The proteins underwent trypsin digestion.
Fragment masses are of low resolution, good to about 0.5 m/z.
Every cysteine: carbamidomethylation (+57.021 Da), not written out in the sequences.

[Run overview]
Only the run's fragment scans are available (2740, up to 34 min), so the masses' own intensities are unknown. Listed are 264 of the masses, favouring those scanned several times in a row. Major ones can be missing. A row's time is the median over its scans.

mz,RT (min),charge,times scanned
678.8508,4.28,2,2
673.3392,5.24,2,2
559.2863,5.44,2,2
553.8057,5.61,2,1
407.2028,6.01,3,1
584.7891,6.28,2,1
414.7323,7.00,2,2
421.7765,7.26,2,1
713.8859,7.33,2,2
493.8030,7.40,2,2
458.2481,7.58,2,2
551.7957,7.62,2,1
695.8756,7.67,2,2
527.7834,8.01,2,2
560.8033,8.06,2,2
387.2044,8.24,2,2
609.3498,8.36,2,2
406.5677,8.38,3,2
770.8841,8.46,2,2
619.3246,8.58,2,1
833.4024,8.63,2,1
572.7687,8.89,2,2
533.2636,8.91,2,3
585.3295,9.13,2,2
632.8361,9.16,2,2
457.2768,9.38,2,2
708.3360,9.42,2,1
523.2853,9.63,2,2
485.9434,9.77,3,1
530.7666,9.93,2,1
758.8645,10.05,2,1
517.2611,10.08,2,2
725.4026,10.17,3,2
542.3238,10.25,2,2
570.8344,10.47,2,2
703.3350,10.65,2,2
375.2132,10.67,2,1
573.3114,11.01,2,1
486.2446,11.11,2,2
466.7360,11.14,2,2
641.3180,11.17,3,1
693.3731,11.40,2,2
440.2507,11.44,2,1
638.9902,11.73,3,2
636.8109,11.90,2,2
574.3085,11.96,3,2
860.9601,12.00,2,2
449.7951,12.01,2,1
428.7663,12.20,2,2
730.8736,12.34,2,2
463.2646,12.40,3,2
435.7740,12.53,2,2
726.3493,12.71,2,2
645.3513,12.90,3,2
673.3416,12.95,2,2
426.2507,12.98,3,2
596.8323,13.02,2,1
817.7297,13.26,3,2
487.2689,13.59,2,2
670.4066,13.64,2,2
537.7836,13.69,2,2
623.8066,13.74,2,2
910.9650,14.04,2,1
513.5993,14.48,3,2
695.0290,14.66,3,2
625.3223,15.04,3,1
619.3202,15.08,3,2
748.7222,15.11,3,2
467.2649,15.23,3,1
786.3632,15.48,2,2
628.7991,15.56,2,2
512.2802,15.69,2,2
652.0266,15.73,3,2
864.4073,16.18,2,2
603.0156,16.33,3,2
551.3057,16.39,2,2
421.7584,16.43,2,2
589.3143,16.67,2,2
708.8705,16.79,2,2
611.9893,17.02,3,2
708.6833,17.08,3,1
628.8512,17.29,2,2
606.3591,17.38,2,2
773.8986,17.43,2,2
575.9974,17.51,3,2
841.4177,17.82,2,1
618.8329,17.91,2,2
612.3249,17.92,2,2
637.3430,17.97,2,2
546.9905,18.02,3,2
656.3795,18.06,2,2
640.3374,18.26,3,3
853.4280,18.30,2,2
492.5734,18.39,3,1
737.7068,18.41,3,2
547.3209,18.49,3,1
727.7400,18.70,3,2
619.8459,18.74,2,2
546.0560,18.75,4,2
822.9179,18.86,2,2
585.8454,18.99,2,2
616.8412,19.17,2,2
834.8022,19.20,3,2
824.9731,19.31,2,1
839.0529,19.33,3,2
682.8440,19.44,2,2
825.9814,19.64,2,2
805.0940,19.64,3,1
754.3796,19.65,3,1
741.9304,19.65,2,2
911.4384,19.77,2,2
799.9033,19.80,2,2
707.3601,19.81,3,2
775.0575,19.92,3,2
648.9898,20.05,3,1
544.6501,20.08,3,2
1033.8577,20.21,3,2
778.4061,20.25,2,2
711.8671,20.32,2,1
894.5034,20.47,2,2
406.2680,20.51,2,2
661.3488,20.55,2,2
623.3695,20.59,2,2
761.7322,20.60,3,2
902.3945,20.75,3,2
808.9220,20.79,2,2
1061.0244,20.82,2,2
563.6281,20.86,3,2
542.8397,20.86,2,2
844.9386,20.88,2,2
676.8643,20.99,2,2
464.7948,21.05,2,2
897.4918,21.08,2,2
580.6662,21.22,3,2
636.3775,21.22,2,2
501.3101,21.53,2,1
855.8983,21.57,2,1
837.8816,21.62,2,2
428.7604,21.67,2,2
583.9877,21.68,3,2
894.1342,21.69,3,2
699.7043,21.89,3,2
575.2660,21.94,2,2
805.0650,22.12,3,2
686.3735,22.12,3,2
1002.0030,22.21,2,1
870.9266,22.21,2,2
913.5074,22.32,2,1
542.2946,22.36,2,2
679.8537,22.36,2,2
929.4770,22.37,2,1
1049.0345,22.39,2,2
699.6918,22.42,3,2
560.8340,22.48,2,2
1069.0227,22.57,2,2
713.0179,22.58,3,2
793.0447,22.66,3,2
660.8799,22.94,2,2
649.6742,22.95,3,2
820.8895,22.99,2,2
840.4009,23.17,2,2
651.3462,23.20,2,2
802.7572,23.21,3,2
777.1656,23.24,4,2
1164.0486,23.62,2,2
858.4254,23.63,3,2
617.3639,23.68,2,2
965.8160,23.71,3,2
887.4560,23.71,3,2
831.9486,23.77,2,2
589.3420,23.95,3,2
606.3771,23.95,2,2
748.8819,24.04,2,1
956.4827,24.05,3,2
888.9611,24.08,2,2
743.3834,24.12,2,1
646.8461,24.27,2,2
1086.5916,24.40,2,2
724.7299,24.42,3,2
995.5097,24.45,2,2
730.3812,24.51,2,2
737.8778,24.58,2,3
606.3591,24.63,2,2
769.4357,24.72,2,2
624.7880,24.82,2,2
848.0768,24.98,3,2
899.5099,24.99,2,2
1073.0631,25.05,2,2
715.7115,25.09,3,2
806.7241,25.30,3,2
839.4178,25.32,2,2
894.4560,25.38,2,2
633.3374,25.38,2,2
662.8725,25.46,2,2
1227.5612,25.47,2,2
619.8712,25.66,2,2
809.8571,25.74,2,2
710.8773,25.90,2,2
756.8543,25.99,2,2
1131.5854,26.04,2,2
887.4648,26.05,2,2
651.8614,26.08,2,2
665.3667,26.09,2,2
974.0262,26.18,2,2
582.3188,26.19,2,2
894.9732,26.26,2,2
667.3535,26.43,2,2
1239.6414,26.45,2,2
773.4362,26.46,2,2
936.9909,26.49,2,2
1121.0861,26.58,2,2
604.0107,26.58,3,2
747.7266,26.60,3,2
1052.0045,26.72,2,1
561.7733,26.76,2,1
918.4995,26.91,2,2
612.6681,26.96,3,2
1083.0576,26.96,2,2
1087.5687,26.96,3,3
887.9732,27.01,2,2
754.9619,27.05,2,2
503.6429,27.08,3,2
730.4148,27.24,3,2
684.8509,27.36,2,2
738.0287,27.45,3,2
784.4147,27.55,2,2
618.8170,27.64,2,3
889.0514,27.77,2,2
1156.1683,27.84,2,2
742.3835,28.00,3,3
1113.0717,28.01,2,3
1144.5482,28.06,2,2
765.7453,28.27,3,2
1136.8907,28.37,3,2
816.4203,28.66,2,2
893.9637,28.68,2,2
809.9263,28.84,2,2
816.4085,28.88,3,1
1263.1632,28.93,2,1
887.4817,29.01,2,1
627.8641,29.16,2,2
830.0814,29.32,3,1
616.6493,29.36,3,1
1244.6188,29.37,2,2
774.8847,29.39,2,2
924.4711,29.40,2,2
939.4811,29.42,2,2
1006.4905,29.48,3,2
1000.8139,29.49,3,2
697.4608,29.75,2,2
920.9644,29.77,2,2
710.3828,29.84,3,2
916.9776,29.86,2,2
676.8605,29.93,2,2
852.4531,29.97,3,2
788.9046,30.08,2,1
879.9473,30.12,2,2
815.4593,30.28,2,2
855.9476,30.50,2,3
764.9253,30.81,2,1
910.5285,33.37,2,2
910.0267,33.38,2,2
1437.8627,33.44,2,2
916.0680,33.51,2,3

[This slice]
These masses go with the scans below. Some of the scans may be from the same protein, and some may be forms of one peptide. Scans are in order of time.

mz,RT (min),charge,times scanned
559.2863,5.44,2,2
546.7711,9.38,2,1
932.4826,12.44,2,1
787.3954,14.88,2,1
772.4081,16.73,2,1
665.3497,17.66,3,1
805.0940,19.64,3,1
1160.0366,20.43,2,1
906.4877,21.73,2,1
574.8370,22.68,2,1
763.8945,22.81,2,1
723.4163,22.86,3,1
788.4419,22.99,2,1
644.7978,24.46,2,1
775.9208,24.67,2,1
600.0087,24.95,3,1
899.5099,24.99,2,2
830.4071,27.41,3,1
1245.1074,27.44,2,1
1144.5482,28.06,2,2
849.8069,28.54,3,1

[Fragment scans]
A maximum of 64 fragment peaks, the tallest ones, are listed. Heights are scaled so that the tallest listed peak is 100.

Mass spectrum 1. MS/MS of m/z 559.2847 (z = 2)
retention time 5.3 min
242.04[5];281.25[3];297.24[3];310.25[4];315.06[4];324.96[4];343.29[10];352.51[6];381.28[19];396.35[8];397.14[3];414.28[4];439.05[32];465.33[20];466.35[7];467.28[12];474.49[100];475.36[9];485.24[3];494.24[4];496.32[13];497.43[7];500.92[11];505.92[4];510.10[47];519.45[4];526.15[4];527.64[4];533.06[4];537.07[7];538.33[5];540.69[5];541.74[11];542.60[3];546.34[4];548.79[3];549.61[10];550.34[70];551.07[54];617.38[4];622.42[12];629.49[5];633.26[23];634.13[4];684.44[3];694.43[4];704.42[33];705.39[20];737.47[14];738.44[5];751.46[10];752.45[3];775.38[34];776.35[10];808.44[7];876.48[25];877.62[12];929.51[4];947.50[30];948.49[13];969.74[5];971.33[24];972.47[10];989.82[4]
Labelled peaks: y2 310.25, b4 343.29, y3 381.28, b5-H2O 396.35, b5 414.28, y8(2+) 439.05, y9-H2O(2+) 465.33, b6-H2O 467.28, y9(2+) 474.49, b6 485.24, y4 496.32, y10-H2O(2+) 500.92, y10(2+) 510.10, parent-H2O(2+) 550.34, b7 622.42, y5 633.26, y5+i 634.13, y6 704.42, y6+i 705.39, b8 737.47, b8+i 738.44, y7 775.38, y7+i 776.35, b9 808.44, y8 876.48, y8+i 877.62, y9-H2O 929.51, y9 947.50, y9+i 948.49
Top candidate: VAATAAHDAYK
Confidence: high
Protein: 14-3-3 protein (LEL_03517, A0A168J5J4, Akanthomyces lecanii)

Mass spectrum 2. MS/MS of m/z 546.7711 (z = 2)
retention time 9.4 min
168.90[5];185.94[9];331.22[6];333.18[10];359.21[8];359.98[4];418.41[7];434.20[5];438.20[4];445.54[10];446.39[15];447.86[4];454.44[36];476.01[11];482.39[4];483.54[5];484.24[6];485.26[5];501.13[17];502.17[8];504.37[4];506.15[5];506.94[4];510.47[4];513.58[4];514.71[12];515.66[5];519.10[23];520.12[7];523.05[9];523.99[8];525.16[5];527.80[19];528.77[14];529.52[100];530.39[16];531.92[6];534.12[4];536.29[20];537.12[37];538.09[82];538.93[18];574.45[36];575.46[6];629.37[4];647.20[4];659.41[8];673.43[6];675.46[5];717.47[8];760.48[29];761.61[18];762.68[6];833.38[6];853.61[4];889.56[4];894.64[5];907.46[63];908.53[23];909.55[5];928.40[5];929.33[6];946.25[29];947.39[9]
Labelled peaks: b2 185.94, y3 331.22, b3 333.18, y4 446.39, y8(2+) 454.44, b5-H2O 501.13, b5 519.10, b5+i 520.12, parent-H2O(2+) 538.09, y5 574.45, y5+i 575.46, b6-H2O 629.37, b6 647.20, y6 673.43, y7 760.48, y7+i 761.61, b8 833.38, y8-H2O 889.56, y8 907.46, y8+i 908.53, b9-H2O 928.40, b9 946.25, b9+i 947.39
Top candidate: GQM[+15.9949]SVQDALK
Confidence: high
Protein: 40S ribosomal protein S12 (LEL_04538, A0A168HFP6, Akanthomyces lecanii)

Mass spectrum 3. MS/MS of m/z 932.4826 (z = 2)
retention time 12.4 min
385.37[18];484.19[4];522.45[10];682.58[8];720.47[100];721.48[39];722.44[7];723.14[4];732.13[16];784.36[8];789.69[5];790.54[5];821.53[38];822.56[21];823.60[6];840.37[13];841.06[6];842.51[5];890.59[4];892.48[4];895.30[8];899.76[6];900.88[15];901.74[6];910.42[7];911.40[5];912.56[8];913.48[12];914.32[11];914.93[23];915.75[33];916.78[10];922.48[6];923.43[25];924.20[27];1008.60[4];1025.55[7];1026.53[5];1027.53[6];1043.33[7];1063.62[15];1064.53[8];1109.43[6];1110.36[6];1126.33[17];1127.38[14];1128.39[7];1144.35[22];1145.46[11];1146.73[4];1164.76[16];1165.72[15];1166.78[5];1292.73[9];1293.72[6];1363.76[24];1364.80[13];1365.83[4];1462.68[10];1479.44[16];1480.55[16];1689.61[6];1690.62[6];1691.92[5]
Labelled peaks: y3 385.37, b5-NH3 484.19, y4 522.45, y6 720.47, y6+i 721.48, y13(2+) 732.13, b8-NH3 784.36, y14(2+) 789.69, y7 821.53, y7+i 822.56, y15(2+) 840.37, b9-H2O 912.56, b9-NH3 913.48, parent-H2O(2+) 923.43, b10-H2O 1025.55, y9 1063.62, y9+i 1064.53, b11 1144.35, b11+i 1145.46, y10-H2O 1146.73, y10 1164.76, y11 1292.73, y11+i 1293.72, y12 1363.76, y12+i 1364.80, b14-NH3 or y13 1462.68
Top candidate: NATDVAQTELTPTHPIR
Confidence: high
Protein: 14-3-3 protein (LEL_03517, A0A168J5J4, Akanthomyces lecanii)

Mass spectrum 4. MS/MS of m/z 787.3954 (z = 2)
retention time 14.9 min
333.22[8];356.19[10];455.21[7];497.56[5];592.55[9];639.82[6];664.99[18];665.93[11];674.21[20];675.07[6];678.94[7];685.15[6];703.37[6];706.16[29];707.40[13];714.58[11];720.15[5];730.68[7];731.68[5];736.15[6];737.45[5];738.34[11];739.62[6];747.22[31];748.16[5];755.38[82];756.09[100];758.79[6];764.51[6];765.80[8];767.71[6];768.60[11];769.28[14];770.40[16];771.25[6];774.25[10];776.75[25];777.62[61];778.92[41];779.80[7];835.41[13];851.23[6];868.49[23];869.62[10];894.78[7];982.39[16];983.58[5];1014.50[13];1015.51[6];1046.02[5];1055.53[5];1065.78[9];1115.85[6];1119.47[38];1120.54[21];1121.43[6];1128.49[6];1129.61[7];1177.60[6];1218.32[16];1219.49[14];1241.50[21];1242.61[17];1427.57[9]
Labelled peaks: y2 333.22, b3 356.19, b4 455.21, y10-H2O(2+) 664.99, y6 835.41, b7-NH3 851.23, y7 982.39, y7+i 983.58, y8 1119.47, y8+i 1120.54, b9 1128.49, b10 1241.50, b10+i 1242.61, b11 1427.57
Top candidate: NLQVHM[+15.9949]EPYLWK
Confidence: high
Protein: Small ribosomal subunit protein uS2 (RPS0, A0A168BEG3, Akanthomyces lecanii)

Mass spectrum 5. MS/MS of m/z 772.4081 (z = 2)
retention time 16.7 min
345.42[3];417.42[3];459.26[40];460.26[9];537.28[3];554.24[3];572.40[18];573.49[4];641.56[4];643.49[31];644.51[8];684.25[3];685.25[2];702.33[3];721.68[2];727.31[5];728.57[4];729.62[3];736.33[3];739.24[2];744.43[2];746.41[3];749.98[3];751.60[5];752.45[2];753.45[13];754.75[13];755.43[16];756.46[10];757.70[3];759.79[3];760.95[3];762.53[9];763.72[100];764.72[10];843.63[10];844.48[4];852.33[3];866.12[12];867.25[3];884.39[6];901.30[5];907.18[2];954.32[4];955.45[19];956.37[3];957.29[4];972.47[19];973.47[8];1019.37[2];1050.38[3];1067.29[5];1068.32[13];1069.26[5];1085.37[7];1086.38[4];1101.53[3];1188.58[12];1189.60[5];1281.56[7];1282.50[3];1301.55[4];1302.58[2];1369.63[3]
Labelled peaks: y4 459.26, y4+i 460.26, y5 or b5 572.40, y6 643.49, y6+i 644.51, b6-NH3 684.25, parent-H2O(2+) 763.72, y8 843.63, y8+i 844.48, b8-NH3 884.39, b8 901.30, b9-NH3 or y9-NH3 955.45, b9 or y9 972.47, b10-NH3 1068.32, b10-NH3+i 1069.26, y10 1101.53, y11 1188.58, y11+i 1189.60, b12-NH3 1281.56, b12-NH3+i 1282.50, y12 1301.55, y12+i 1302.58, b13 1369.63
Top candidate: QNLSEESLAINVAR
Confidence: high
Protein: 60S ribosomal protein L13 (LEL_02602, A0A168ID96, Akanthomyces lecanii)

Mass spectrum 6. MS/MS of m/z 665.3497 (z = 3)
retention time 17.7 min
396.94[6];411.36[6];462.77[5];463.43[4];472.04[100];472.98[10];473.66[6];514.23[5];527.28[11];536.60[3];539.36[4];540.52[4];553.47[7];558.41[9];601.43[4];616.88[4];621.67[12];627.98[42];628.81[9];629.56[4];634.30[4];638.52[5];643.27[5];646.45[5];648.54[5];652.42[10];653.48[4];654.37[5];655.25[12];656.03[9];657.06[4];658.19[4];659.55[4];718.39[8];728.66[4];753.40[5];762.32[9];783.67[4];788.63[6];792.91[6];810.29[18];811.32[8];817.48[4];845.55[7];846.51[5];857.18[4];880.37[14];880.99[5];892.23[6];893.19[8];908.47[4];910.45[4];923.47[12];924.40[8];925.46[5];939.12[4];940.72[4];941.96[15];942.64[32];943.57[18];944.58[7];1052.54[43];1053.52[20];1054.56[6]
Labelled peaks: y8(2+) 472.04, b10(2+) or y9-H2O(2+) 527.28, b5 539.36, y4 558.41, y11(2+) 621.67, y17(3+) 627.98, b6 652.42, b6+i 653.48, b7 753.40, b8 810.29, b8+i 811.32, y7 845.55, y7+i 846.51, y15(2+) 857.18, b9 923.47, b9+i 924.40, y8 942.64, y8+i 943.57, b10 1052.54, b10+i 1053.52
Top candidate: IPAEQITGLEPGETFVHR
Confidence: high
Protein: Carbonic anhydrase (LEL_05262, A0A168HXQ0, Akanthomyces lecanii)

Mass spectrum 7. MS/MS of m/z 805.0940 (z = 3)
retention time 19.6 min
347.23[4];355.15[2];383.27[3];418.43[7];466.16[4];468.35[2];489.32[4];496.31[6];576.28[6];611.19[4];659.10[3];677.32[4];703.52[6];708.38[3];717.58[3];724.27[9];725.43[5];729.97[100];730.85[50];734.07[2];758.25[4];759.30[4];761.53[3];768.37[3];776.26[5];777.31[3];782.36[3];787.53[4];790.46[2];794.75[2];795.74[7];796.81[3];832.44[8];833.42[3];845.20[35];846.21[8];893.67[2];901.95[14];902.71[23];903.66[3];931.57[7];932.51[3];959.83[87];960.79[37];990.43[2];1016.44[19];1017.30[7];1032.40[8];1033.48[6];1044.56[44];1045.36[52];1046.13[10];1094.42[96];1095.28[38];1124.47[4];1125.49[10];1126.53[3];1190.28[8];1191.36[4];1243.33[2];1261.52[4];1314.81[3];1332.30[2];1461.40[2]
Labelled peaks: b4 383.27, b5 496.31, y12(2+) 703.52, b7-NH3 708.38, y20(3+) 729.97, y15(2+) 845.20, y16(2+) 901.95, y17(2+) 959.83, b10-H2O 990.43, y18(2+) or y9-NH3 1016.44, y19(2+) 1044.56, y20(2+) 1094.42
Top candidate: IIVGIDNPADICVVSARPYGQR
Confidence: high
Protein: Small ribosomal subunit protein uS2 (RPS0, A0A168BEG3, Akanthomyces lecanii)

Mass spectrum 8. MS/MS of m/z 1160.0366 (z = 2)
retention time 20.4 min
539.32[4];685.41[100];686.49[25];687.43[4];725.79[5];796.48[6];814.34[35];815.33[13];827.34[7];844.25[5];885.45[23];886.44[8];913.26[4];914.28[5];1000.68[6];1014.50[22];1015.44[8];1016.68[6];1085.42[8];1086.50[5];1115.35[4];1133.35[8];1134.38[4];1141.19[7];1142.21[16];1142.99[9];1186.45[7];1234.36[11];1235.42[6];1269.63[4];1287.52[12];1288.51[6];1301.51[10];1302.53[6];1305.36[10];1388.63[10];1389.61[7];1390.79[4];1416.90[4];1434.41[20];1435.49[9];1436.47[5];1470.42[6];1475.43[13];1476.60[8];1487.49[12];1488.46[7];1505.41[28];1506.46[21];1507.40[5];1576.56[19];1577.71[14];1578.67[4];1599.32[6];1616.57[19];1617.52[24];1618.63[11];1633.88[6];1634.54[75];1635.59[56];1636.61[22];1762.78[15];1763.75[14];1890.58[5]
Labelled peaks: b5-H2O 539.32, y7 685.41, y7+i 686.49, y8 814.34, y8+i 815.33, b7-NH3 827.34, b7 844.25, y9 885.45, y9+i 886.44, b8-H2O 913.26, b8-NH3 914.28, y10 1014.50, y10+i 1015.44, y11 1085.42, y11+i 1086.50, b10-H2O 1115.35, b10 1133.35, b10+i 1134.38, y12 1186.45, b11 1234.36, b11+i 1235.42, b12-H2O 1287.52, y13 1301.51, y13+i 1302.53, b12 1305.36, y14 1388.63, y14+i 1389.61, b13 1434.41, b13+i 1435.49, y15 1475.43, y15+i 1476.60, b14-H2O 1487.49, b14 1505.41, b14+i 1506.46, y16 1576.56, y16+i 1577.71, b15-H2O 1616.57, b15-NH3 1617.52, b15-NH3+i 1618.63, b15 1634.54, b15+i 1635.59, y17 1762.78, y17+i 1763.75
Top candidate: DNLTLWTSSDTAEAEPSADAPK
Confidence: high
Protein: 14-3-3 protein (LEL_03517, A0A168J5J4, Akanthomyces lecanii)

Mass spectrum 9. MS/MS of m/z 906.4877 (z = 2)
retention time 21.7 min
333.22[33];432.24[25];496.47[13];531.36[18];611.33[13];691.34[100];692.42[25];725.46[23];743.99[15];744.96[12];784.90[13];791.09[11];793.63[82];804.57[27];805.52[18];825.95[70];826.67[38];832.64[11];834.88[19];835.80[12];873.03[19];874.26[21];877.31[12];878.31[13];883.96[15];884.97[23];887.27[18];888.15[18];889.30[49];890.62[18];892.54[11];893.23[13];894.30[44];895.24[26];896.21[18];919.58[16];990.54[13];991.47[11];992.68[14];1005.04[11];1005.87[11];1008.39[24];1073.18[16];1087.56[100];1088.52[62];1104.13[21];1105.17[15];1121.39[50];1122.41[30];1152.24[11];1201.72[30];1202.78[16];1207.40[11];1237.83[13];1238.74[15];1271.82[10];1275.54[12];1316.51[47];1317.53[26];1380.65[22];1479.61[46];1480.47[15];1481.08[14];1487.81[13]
Relative to scan 7, the neutral mass is about 601.30 Da lighter. Recurring here: scan 7's b5. Moved by the same mass, divided by the ion's charge: scan 7's y19(2+) to 743.99 (y14(2+) here), y20(2+) to 793.63 (y15(2+) here).
Labelled peaks: y3 333.22, y4 432.24, b5 496.47, y5 531.36, b6 611.33, y6 691.34, y6+i 692.42, b7 725.46, y14(2+) 743.99, y15(2+) 793.63, y7 804.57, y8 919.58, y9 or b10-H2O 990.54, b10 1008.39, y10 1087.56, y10+i 1088.52, b11 1121.39, b11+i 1122.41, y11 1201.72, y11+i 1202.78, y12 1316.51, y12+i 1317.53, b13 1380.65, b14 1479.61, b14+i 1480.47
Top candidate: IIVGIDNPADICVVSAR
Confidence: high
Protein: Small ribosomal subunit protein uS2 (RPS0, A0A168BEG3, Akanthomyces lecanii)

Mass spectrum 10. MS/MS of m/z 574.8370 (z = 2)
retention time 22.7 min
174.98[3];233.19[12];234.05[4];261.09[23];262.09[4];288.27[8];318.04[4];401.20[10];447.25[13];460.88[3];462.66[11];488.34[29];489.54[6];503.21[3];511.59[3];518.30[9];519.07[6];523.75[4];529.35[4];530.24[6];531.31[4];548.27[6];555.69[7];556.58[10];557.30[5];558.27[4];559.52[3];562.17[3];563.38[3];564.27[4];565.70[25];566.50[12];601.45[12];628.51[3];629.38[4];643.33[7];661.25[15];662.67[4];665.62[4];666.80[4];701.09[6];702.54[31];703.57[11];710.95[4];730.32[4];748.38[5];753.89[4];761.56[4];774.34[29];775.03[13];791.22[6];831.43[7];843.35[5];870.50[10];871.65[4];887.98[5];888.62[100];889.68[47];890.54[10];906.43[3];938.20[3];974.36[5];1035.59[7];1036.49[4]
Labelled peaks: a2 233.19, b2 261.09, y2 288.27, y3 401.20, b4 447.25, y4 488.34, y9(2+) 518.30, b5-H2O 530.24, b5 548.27, parent-H2O(2+) 565.70, y5 601.45, b6-H2O 643.33, b6 661.25, y6 702.54, y6+i 703.57, b7-H2O 730.32, b7 748.38, y7 831.43, b8-H2O 843.35, y8-H2O 870.50, y8 888.62, y8+i 889.68, y9 1035.59, y9+i 1036.49
Top candidate: IFGETLSLLR
Confidence: high
Protein: alanine--glyoxylate transaminase (LEL_09660, A0A162MVA5, Akanthomyces lecanii)

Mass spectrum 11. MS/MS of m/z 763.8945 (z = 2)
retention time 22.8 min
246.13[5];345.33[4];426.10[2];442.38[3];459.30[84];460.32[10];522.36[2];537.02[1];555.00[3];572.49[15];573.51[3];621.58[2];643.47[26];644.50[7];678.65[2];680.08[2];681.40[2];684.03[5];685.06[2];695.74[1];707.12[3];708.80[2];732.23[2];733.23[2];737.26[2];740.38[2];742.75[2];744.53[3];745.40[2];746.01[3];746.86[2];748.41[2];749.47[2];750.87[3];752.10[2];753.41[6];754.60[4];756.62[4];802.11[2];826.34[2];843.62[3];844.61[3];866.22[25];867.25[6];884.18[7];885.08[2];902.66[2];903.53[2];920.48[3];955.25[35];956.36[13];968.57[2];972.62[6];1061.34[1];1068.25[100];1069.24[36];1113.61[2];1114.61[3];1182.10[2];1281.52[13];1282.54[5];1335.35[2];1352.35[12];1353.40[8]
Relative to scan 5, the neutral mass is about 17.03 Da lighter. Shared peaks include scan 5's y4, y6 and y8.
Labelled peaks: y2 246.13, y3 345.33, y4-NH3 442.38, y4 459.30, y4+i 460.32, y5 572.49, y5+i 573.51, y6 643.47, y6+i 644.50, b7-H2O 753.41, b7-H2O+i 754.60, y7 756.62, y8 843.62, b8-H2O 866.22, b9 955.25, b9+i 956.36, y9 972.62, b10 1068.25, b10+i 1069.24, b12 1281.52, b12+i 1282.54
Top candidate: [-17.0265]-QNLSEESLAINVAR
Confidence: high
Protein: 60S ribosomal protein L13 (LEL_02602, A0A168ID96, Akanthomyces lecanii)

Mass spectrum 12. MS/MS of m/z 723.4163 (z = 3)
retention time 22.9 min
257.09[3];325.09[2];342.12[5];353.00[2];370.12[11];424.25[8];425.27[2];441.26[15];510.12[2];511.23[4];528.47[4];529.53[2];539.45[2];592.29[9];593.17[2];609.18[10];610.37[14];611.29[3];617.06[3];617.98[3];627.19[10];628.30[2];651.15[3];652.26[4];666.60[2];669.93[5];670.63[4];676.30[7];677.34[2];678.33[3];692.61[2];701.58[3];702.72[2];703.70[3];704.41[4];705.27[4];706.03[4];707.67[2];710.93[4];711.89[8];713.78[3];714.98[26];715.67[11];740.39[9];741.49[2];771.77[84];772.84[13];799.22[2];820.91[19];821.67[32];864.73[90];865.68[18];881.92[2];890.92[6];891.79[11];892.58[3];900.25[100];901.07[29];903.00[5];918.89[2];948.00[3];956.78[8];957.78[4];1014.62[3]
Labelled peaks: b3 257.09, b4 370.12, b5-NH3 424.25, b5-NH3+i 425.27, b5 441.26, b6-NH3 511.23, b7-H2O 609.18, b7-NH3 610.37, b7-NH3+i 611.29, y11(2+) 617.06, b7 627.19, b7+i 628.30, y13(2+) 714.98, b8 740.39, b8+i 741.49, y14(2+) 771.77, y15(2+) 820.91, y16(2+) 864.73, y17(2+) 900.25, y18(2+) 956.78
Top candidate: AANIASVLPVAPTDIAFKEIK
Confidence: fairly high
Protein: 60S ribosomal protein L13 (LEL_02602, A0A168ID96, Akanthomyces lecanii)

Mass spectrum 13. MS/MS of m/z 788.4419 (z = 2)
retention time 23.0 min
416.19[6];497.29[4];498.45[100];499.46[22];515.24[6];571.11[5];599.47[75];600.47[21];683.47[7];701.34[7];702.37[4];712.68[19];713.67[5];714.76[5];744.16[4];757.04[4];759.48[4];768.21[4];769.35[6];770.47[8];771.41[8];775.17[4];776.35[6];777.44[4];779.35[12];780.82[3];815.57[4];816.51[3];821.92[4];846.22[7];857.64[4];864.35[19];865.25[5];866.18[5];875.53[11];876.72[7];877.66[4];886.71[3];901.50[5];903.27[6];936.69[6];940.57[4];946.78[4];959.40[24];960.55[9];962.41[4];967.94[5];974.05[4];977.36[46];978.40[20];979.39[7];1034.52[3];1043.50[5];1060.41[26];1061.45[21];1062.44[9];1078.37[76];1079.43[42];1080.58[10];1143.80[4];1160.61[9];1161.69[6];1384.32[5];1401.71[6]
Labelled peaks: b5 416.19, b6-H2O 497.29, y4 498.45, y4+i 499.46, b6 515.24, y5 599.47, y5+i 600.47, b8 701.34, y6 712.68, y6+i 713.67, parent-H2O(2+) 779.35, y7-H2O 857.64, b9 864.35, b9+i 865.25, y7 875.53, y7+i 876.72, b10-H2O 959.40, b10-H2O+i 960.55, b10 977.36, b10+i 978.40, y9-H2O 1043.50, b11-H2O 1060.41, b11 1078.37, b11+i 1079.43, y10 1160.61, y10+i 1161.69, b14 1401.71
Top candidate: GTSAVVDAYLTPIIR
Confidence: high
Protein: 5-oxoprolinase (LEL_01082, A0A168KCY5, Akanthomyces lecanii)

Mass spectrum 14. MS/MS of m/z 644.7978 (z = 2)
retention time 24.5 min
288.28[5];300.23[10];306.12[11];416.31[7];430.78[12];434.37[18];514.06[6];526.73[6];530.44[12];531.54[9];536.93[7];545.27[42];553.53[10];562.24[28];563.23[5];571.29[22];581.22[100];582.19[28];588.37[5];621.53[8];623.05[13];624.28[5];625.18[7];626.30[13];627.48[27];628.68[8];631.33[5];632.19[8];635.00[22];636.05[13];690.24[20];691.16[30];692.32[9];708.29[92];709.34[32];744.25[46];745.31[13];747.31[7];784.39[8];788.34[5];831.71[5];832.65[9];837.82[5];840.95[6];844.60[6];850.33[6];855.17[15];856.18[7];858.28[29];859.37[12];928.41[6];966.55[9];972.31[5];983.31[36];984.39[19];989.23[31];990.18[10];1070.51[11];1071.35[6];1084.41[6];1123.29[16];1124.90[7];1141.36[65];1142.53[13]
Labelled peaks: b3 300.23, y3 306.12, b5 545.27, y5 581.22, y5+i 582.19, b6-H2O 690.24, b6-NH3 691.16, b6-NH3+i 692.32, b6 708.29, b6+i 709.34, y6 744.25, y6+i 745.31, b7 855.17, b7+i 856.18, y7 858.28, y7+i 859.37, y8-NH3 972.31, b8 983.31, b8+i 984.39, y8 989.23, y8+i 990.18, b9 1070.51, b9+i 1071.35, y9-H2O 1084.41, b10 1141.36, b10+i 1142.53
Top candidate: SVIMNYFQSAE
Confidence: high
Protein: 40S ribosomal protein S12 (LEL_04538, A0A168HFP6, Akanthomyces lecanii)

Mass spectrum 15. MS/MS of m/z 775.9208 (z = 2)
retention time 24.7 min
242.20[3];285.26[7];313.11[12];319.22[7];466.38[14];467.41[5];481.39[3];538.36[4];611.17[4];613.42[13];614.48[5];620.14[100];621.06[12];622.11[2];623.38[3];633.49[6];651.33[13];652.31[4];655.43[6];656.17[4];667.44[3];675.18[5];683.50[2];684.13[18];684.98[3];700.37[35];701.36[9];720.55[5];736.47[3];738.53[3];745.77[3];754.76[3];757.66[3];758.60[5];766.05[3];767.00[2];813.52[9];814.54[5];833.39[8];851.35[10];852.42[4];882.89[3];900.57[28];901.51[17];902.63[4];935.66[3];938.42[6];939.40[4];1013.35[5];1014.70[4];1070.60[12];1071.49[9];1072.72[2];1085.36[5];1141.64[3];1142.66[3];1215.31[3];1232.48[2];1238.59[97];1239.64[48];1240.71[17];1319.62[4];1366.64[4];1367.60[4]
Labelled peaks: b3 242.20, a4 285.26, b4 313.11, y3 319.22, y4 466.38, y4+i 467.41, b6 481.39, b7 538.36, y5 613.42, y5+i 614.48, y12(2+) 620.14, a8 623.38, b8-H2O 633.49, b8 651.33, b8+i 652.31, y13(2+) 655.43, y14(2+) 684.13, y6 700.37, y6+i 701.36, b9-H2O 720.55, b9 738.53, y7 813.52, y7+i 814.54, b10-H2O 833.39, b10 851.35, b10+i 852.42, y8 900.57, y8+i 901.51, b11 938.42, b11+i 939.40, y10 1070.60, y10+i 1071.49, y11 1141.64, y12 1238.59, y12+i 1239.64, b14 1319.62, y14 1366.64, y14+i 1367.60
Top candidate: AIGAPAGLSISFFSGR
Confidence: high
Protein: alanine--glyoxylate transaminase (LEL_09660, A0A162MVA5, Akanthomyces lecanii)

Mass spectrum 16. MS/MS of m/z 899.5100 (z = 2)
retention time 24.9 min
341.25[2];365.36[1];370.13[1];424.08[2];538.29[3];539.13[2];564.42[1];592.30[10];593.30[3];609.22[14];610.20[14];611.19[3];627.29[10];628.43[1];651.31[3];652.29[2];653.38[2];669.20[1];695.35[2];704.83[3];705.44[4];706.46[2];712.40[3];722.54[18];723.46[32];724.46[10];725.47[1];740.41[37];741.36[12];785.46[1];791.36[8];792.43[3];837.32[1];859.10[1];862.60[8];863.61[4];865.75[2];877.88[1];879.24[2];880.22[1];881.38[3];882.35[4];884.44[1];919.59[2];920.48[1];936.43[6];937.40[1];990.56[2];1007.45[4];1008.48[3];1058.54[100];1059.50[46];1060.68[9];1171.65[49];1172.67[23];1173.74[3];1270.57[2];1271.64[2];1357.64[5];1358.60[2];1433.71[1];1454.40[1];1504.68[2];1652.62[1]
Labelled peaks: y5 593.30, b7-H2O 609.22, b7 627.29, b7+i 628.43, a8 712.40, b8-H2O 722.54, b8-NH3 723.46, b8-NH3+i 724.46, b8 740.41, b8+i 741.36, y7 791.36, y7+i 792.43, y8 862.60, y8+i 863.61, b10 936.43, b10+i 937.40, b11 1007.45, b11+i 1008.48, y10 1058.54, y10+i 1059.50, y11 1171.65, y11+i 1172.67, y12 1270.57, y12+i 1271.64, y13 1357.64, y13+i 1358.60, b15 1433.71
Top candidate: AANIASVLPVAPTDIAFK
Confidence: high
Protein: 60S ribosomal protein L13 (LEL_02602, A0A168ID96, Akanthomyces lecanii)

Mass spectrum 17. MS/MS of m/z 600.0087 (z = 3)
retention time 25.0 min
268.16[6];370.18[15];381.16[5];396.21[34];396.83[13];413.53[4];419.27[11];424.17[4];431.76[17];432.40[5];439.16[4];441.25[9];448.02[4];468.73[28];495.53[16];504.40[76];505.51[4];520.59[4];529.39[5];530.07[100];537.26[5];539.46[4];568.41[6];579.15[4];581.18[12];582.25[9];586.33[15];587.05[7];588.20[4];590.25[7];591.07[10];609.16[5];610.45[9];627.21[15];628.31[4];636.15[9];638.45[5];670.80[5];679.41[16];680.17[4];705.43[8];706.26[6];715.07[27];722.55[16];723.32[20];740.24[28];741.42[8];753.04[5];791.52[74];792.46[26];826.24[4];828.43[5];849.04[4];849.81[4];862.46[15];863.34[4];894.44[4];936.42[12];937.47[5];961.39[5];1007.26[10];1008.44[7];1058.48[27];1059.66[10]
The same neutral mass as scan 16, at another charge and at about the same time. Shared peaks include scan 16's b7, b8, b10, y7, y8 and y10.
Labelled peaks: b4 370.18, y7(2+) 396.21, b9(2+) 419.27, b5-NH3 424.17, y8(2+) 431.76, b5 441.25, b10(2+) 468.73, b11(2+) 504.40, y10(2+) 530.07, y11(2+) 586.33, b7-H2O 609.16, b7 627.21, b7+i 628.31, y12(2+) 636.15, y13(2+) 679.41, y14(2+) 715.07, b8-NH3 723.32, b8 740.24, b8+i 741.42, b16(2+) 753.04, y7 791.52, y7+i 792.46, y16(2+) 828.43, y8 862.46, y8+i 863.34, b10 936.42, b10+i 937.47, y9 961.39, y10 1058.48, y10+i 1059.66
Top candidate: AANIASVLPVAPTDIAFK
Confidence: high
Protein: 60S ribosomal protein L13 (LEL_02602, A0A168ID96, Akanthomyces lecanii)

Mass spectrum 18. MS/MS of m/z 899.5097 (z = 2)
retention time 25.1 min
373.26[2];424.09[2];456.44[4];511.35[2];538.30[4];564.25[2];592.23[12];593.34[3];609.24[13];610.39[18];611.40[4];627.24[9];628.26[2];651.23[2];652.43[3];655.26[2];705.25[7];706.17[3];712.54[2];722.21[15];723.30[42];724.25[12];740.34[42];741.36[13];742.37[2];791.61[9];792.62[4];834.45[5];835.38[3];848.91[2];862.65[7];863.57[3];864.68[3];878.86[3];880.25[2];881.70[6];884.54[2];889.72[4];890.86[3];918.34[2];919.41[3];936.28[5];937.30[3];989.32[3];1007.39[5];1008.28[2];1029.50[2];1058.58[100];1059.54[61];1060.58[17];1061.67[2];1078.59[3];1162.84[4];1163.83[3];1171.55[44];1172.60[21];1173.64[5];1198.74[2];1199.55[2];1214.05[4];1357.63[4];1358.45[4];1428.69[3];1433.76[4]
The same neutral mass as scan 17, at another charge and at about the same time. The peaks in common include that scan's b7, b8, y7 and y10.
Labelled peaks: b5-NH3 424.09, b6-NH3 511.35, b7-H2O 609.24, b7-NH3 610.39, b7-NH3+i 611.40, b7 627.24, b7+i 628.26, b8-H2O 722.21, b8-NH3 723.30, b8-NH3+i 724.25, b8 740.34, b8+i 741.36, y7 791.61, y7+i 792.62, b10-H2O 918.34, b10-NH3 919.41, b11 1007.39, b11+i 1008.28, y10 1058.58, y10+i 1059.54, y11 1171.55, y11+i 1172.60, y13 1357.63, y13+i 1358.45, y14 1428.69, b15 1433.76
Top candidate: AANIASVLPVAPTDIAFK
Confidence: high
Protein: 60S ribosomal protein L13 (LEL_02602, A0A168ID96, Akanthomyces lecanii)

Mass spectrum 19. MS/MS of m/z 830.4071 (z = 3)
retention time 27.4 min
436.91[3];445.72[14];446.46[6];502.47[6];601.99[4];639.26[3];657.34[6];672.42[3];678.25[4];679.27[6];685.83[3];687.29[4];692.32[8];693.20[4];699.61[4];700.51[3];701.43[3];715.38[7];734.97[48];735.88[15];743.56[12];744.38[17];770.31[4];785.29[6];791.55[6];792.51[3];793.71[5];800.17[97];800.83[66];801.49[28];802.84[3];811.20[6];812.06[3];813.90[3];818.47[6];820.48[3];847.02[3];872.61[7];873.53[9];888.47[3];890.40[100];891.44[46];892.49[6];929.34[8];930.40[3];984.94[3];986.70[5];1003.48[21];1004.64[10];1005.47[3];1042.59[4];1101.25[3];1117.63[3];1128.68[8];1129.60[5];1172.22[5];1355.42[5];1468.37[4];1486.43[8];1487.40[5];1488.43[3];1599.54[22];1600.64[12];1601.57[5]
Labelled peaks: y9(2+) 445.72, y7 679.27, b6 715.38, b13-H2O(2+) 734.97, b13(2+) 743.56, b14(2+) 800.17, y9-NH3 873.53, y9 890.40, y9+i 891.44, b8 929.34, b8+i 930.40, y10 1003.48, y10+i 1004.64, b21(2+) 1128.68, b22(2+) 1172.22, b13 1486.43, b13+i 1487.40, b14 1599.54, b14+i 1600.64
Top candidate: VCQDVLDVLDESLIPNSATGESK
Confidence: fairly high
Protein: 14-3-3 protein (LEL_03517, A0A168J5J4, Akanthomyces lecanii)

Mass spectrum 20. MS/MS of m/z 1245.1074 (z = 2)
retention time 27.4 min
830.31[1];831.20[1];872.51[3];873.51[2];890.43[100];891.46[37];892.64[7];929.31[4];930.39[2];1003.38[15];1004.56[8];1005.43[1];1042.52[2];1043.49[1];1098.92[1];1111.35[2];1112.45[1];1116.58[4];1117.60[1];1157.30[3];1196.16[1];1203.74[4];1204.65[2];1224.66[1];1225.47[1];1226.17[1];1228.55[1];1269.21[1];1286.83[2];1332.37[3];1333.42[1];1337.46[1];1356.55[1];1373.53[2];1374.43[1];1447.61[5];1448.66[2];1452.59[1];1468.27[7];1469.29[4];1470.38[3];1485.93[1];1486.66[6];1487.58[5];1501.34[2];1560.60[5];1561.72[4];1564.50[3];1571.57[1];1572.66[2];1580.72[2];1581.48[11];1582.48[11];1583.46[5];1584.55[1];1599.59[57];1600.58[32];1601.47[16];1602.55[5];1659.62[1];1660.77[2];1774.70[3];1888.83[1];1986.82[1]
The same neutral mass as scan 19, in a different charge state and at about the same time. Shared peaks include that scan's b8, b13, b14, y9 and y10.
Labelled peaks: y9-H2O 872.51, y9-H2O+i 873.51, y9 890.43, y9+i 891.46, b8 929.31, b8+i 930.39, y10 1003.38, y10+i 1004.56, b9 1042.52, b9+i 1043.49, y11 1116.58, y11+i 1117.60, b10 1157.30, y14 1447.61, y14+i 1448.66, b13 1486.66, b13+i 1487.58, y15 1560.60, y15+i 1561.72, b14-H2O 1581.48, b14-H2O+i 1582.48, b14 1599.59, b14+i 1600.58, y17 1774.70
Top candidate: VCQDVLDVLDESLIPNSATGESK
Confidence: fairly high
Protein: 14-3-3 protein (LEL_03517, A0A168J5J4, Akanthomyces lecanii)

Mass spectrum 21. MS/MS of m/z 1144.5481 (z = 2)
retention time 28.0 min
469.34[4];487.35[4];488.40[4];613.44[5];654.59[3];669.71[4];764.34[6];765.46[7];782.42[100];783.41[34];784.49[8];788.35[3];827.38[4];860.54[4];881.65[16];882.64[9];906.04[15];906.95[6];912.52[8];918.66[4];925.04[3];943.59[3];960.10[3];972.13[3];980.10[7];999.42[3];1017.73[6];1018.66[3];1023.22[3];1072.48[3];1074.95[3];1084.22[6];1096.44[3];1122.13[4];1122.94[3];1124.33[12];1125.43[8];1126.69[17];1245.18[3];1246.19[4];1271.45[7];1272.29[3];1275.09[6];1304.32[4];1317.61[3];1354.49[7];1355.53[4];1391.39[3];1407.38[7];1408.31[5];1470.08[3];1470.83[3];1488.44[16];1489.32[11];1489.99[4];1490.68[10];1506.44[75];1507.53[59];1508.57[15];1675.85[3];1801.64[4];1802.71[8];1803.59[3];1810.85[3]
Labelled peaks: no assignments
Top candidate: not identified

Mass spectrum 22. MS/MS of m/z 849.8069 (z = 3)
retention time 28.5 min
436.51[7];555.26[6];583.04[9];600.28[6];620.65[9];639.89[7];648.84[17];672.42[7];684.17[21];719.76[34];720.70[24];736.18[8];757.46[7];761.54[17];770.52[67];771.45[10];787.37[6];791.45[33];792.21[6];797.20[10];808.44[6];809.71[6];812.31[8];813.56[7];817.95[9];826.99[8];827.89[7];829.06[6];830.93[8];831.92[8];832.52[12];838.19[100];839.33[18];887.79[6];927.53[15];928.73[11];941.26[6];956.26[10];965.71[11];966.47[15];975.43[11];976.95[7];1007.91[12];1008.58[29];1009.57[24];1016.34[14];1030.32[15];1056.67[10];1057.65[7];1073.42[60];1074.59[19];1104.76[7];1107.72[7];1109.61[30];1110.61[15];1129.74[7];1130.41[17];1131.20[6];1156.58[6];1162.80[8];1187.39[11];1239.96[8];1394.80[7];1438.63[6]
Labelled peaks: y10(2+) 555.26, b6 600.28, b13(2+) 620.65, b14-H2O(2+) 639.89, b14(2+) 648.84, b16(2+) 719.76, b17(2+) 770.52, b21(2+) 975.43, y9 1008.58, b22(2+) 1056.67, y10 1109.61, y10+i 1110.61, y23-H2O(2+) 1129.74, b16 1438.63
Top candidate: ASIINTASVVALVGAATPQLAYTTSK
Confidence: low
Protein: NAD(P)-binding domain protein (LEL_09306, A0A168D1Y9, Akanthomyces lecanii), if the peptide is right

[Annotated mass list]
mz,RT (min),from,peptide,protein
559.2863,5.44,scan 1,VAATAAHDAYK,14-3-3 protein (A0A168J5J4)
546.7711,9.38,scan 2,GQM[+15.9949]SVQDALK,40S ribosomal protein S12 (A0A168HFP6)
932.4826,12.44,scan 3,NATDVAQTELTPTHPIR,14-3-3 protein (A0A168J5J4)
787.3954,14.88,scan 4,NLQVHM[+15.9949]EPYLWK,RPS0
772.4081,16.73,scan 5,QNLSEESLAINVAR,60S ribosomal protein L13 (A0A168ID96)
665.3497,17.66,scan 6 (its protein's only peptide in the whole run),IPAEQITGLEPGETFVHR,Carbonic anhydrase (A0A168HXQ0) (rests on one peptide)
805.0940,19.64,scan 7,IIVGIDNPADICVVSARPYGQR,RPS0
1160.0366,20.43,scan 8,DNLTLWTSSDTAEAEPSADAPK,14-3-3 protein (A0A168J5J4)
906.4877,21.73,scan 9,IIVGIDNPADICVVSAR,RPS0
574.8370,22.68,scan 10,IFGETLSLLR,alanine--glyoxylate transaminase (A0A162MVA5)
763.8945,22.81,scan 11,[-17.0265]-QNLSEESLAINVAR,60S ribosomal protein L13 (A0A168ID96)
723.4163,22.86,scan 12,AANIASVLPVAPTDIAFKEIK,60S ribosomal protein L13 (A0A168ID96)
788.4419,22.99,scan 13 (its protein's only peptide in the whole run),GTSAVVDAYLTPIIR,5-oxoprolinase (A0A168KCY5) (rests on one peptide)
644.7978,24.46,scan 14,SVIMNYFQSAE,40S ribosomal protein S12 (A0A168HFP6)
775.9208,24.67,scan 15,AIGAPAGLSISFFSGR,alanine--glyoxylate transaminase (A0A162MVA5)
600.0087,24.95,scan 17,AANIASVLPVAPTDIAFK,60S ribosomal protein L13 (A0A168ID96)
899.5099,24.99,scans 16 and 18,AANIASVLPVAPTDIAFK,60S ribosomal protein L13 (A0A168ID96)
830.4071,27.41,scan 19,VCQDVLDVLDESLIPNSATGESK,14-3-3 protein (A0A168J5J4)
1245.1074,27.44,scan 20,VCQDVLDVLDESLIPNSATGESK,14-3-3 protein (A0A168J5J4)
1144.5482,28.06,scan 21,unknown,-
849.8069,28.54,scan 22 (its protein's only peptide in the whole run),ASIINTASVVALVGAATPQLAYTTSK (uncertain),"NAD(P)-binding domain protein (A0A168D1Y9), if the peptide is right (rests on one peptide)"

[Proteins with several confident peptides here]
- Scans 1, 3, 8, 19 and 20: 4 peptides of 14-3-3 protein (LEL_03517, A0A168J5J4, Akanthomyces lecanii). These scans cover residues 143-165, 190-217 and 273-294 of its 325 residues.
- Scans 2 and 14: 2 peptides of 40S ribosomal protein S12 (LEL_04538, A0A168HFP6, Akanthomyces lecanii). These scans cover residues 24-33 and 136-146 of its 146 residues.
- Scans 4, 7 and 9: 3 peptides of Small ribosomal subunit protein uS2 (RPS0, A0A168BEG3, Akanthomyces lecanii). These scans cover residues 31-42 and 66-87 of its 295 residues.
- Scans 5, 11, 12, 16, 17 and 18: 3 peptides of 60S ribosomal protein L13 (LEL_02602, A0A168ID96, Akanthomyces lecanii). These scans cover residues 102-115 and 148-168 of its 213 residues.
- Scans 10 and 15: 2 peptides of alanine--glyoxylate transaminase (LEL_09660, A0A162MVA5, Akanthomyces lecanii). These scans cover residues 41-50 and 199-214 of its 384 residues.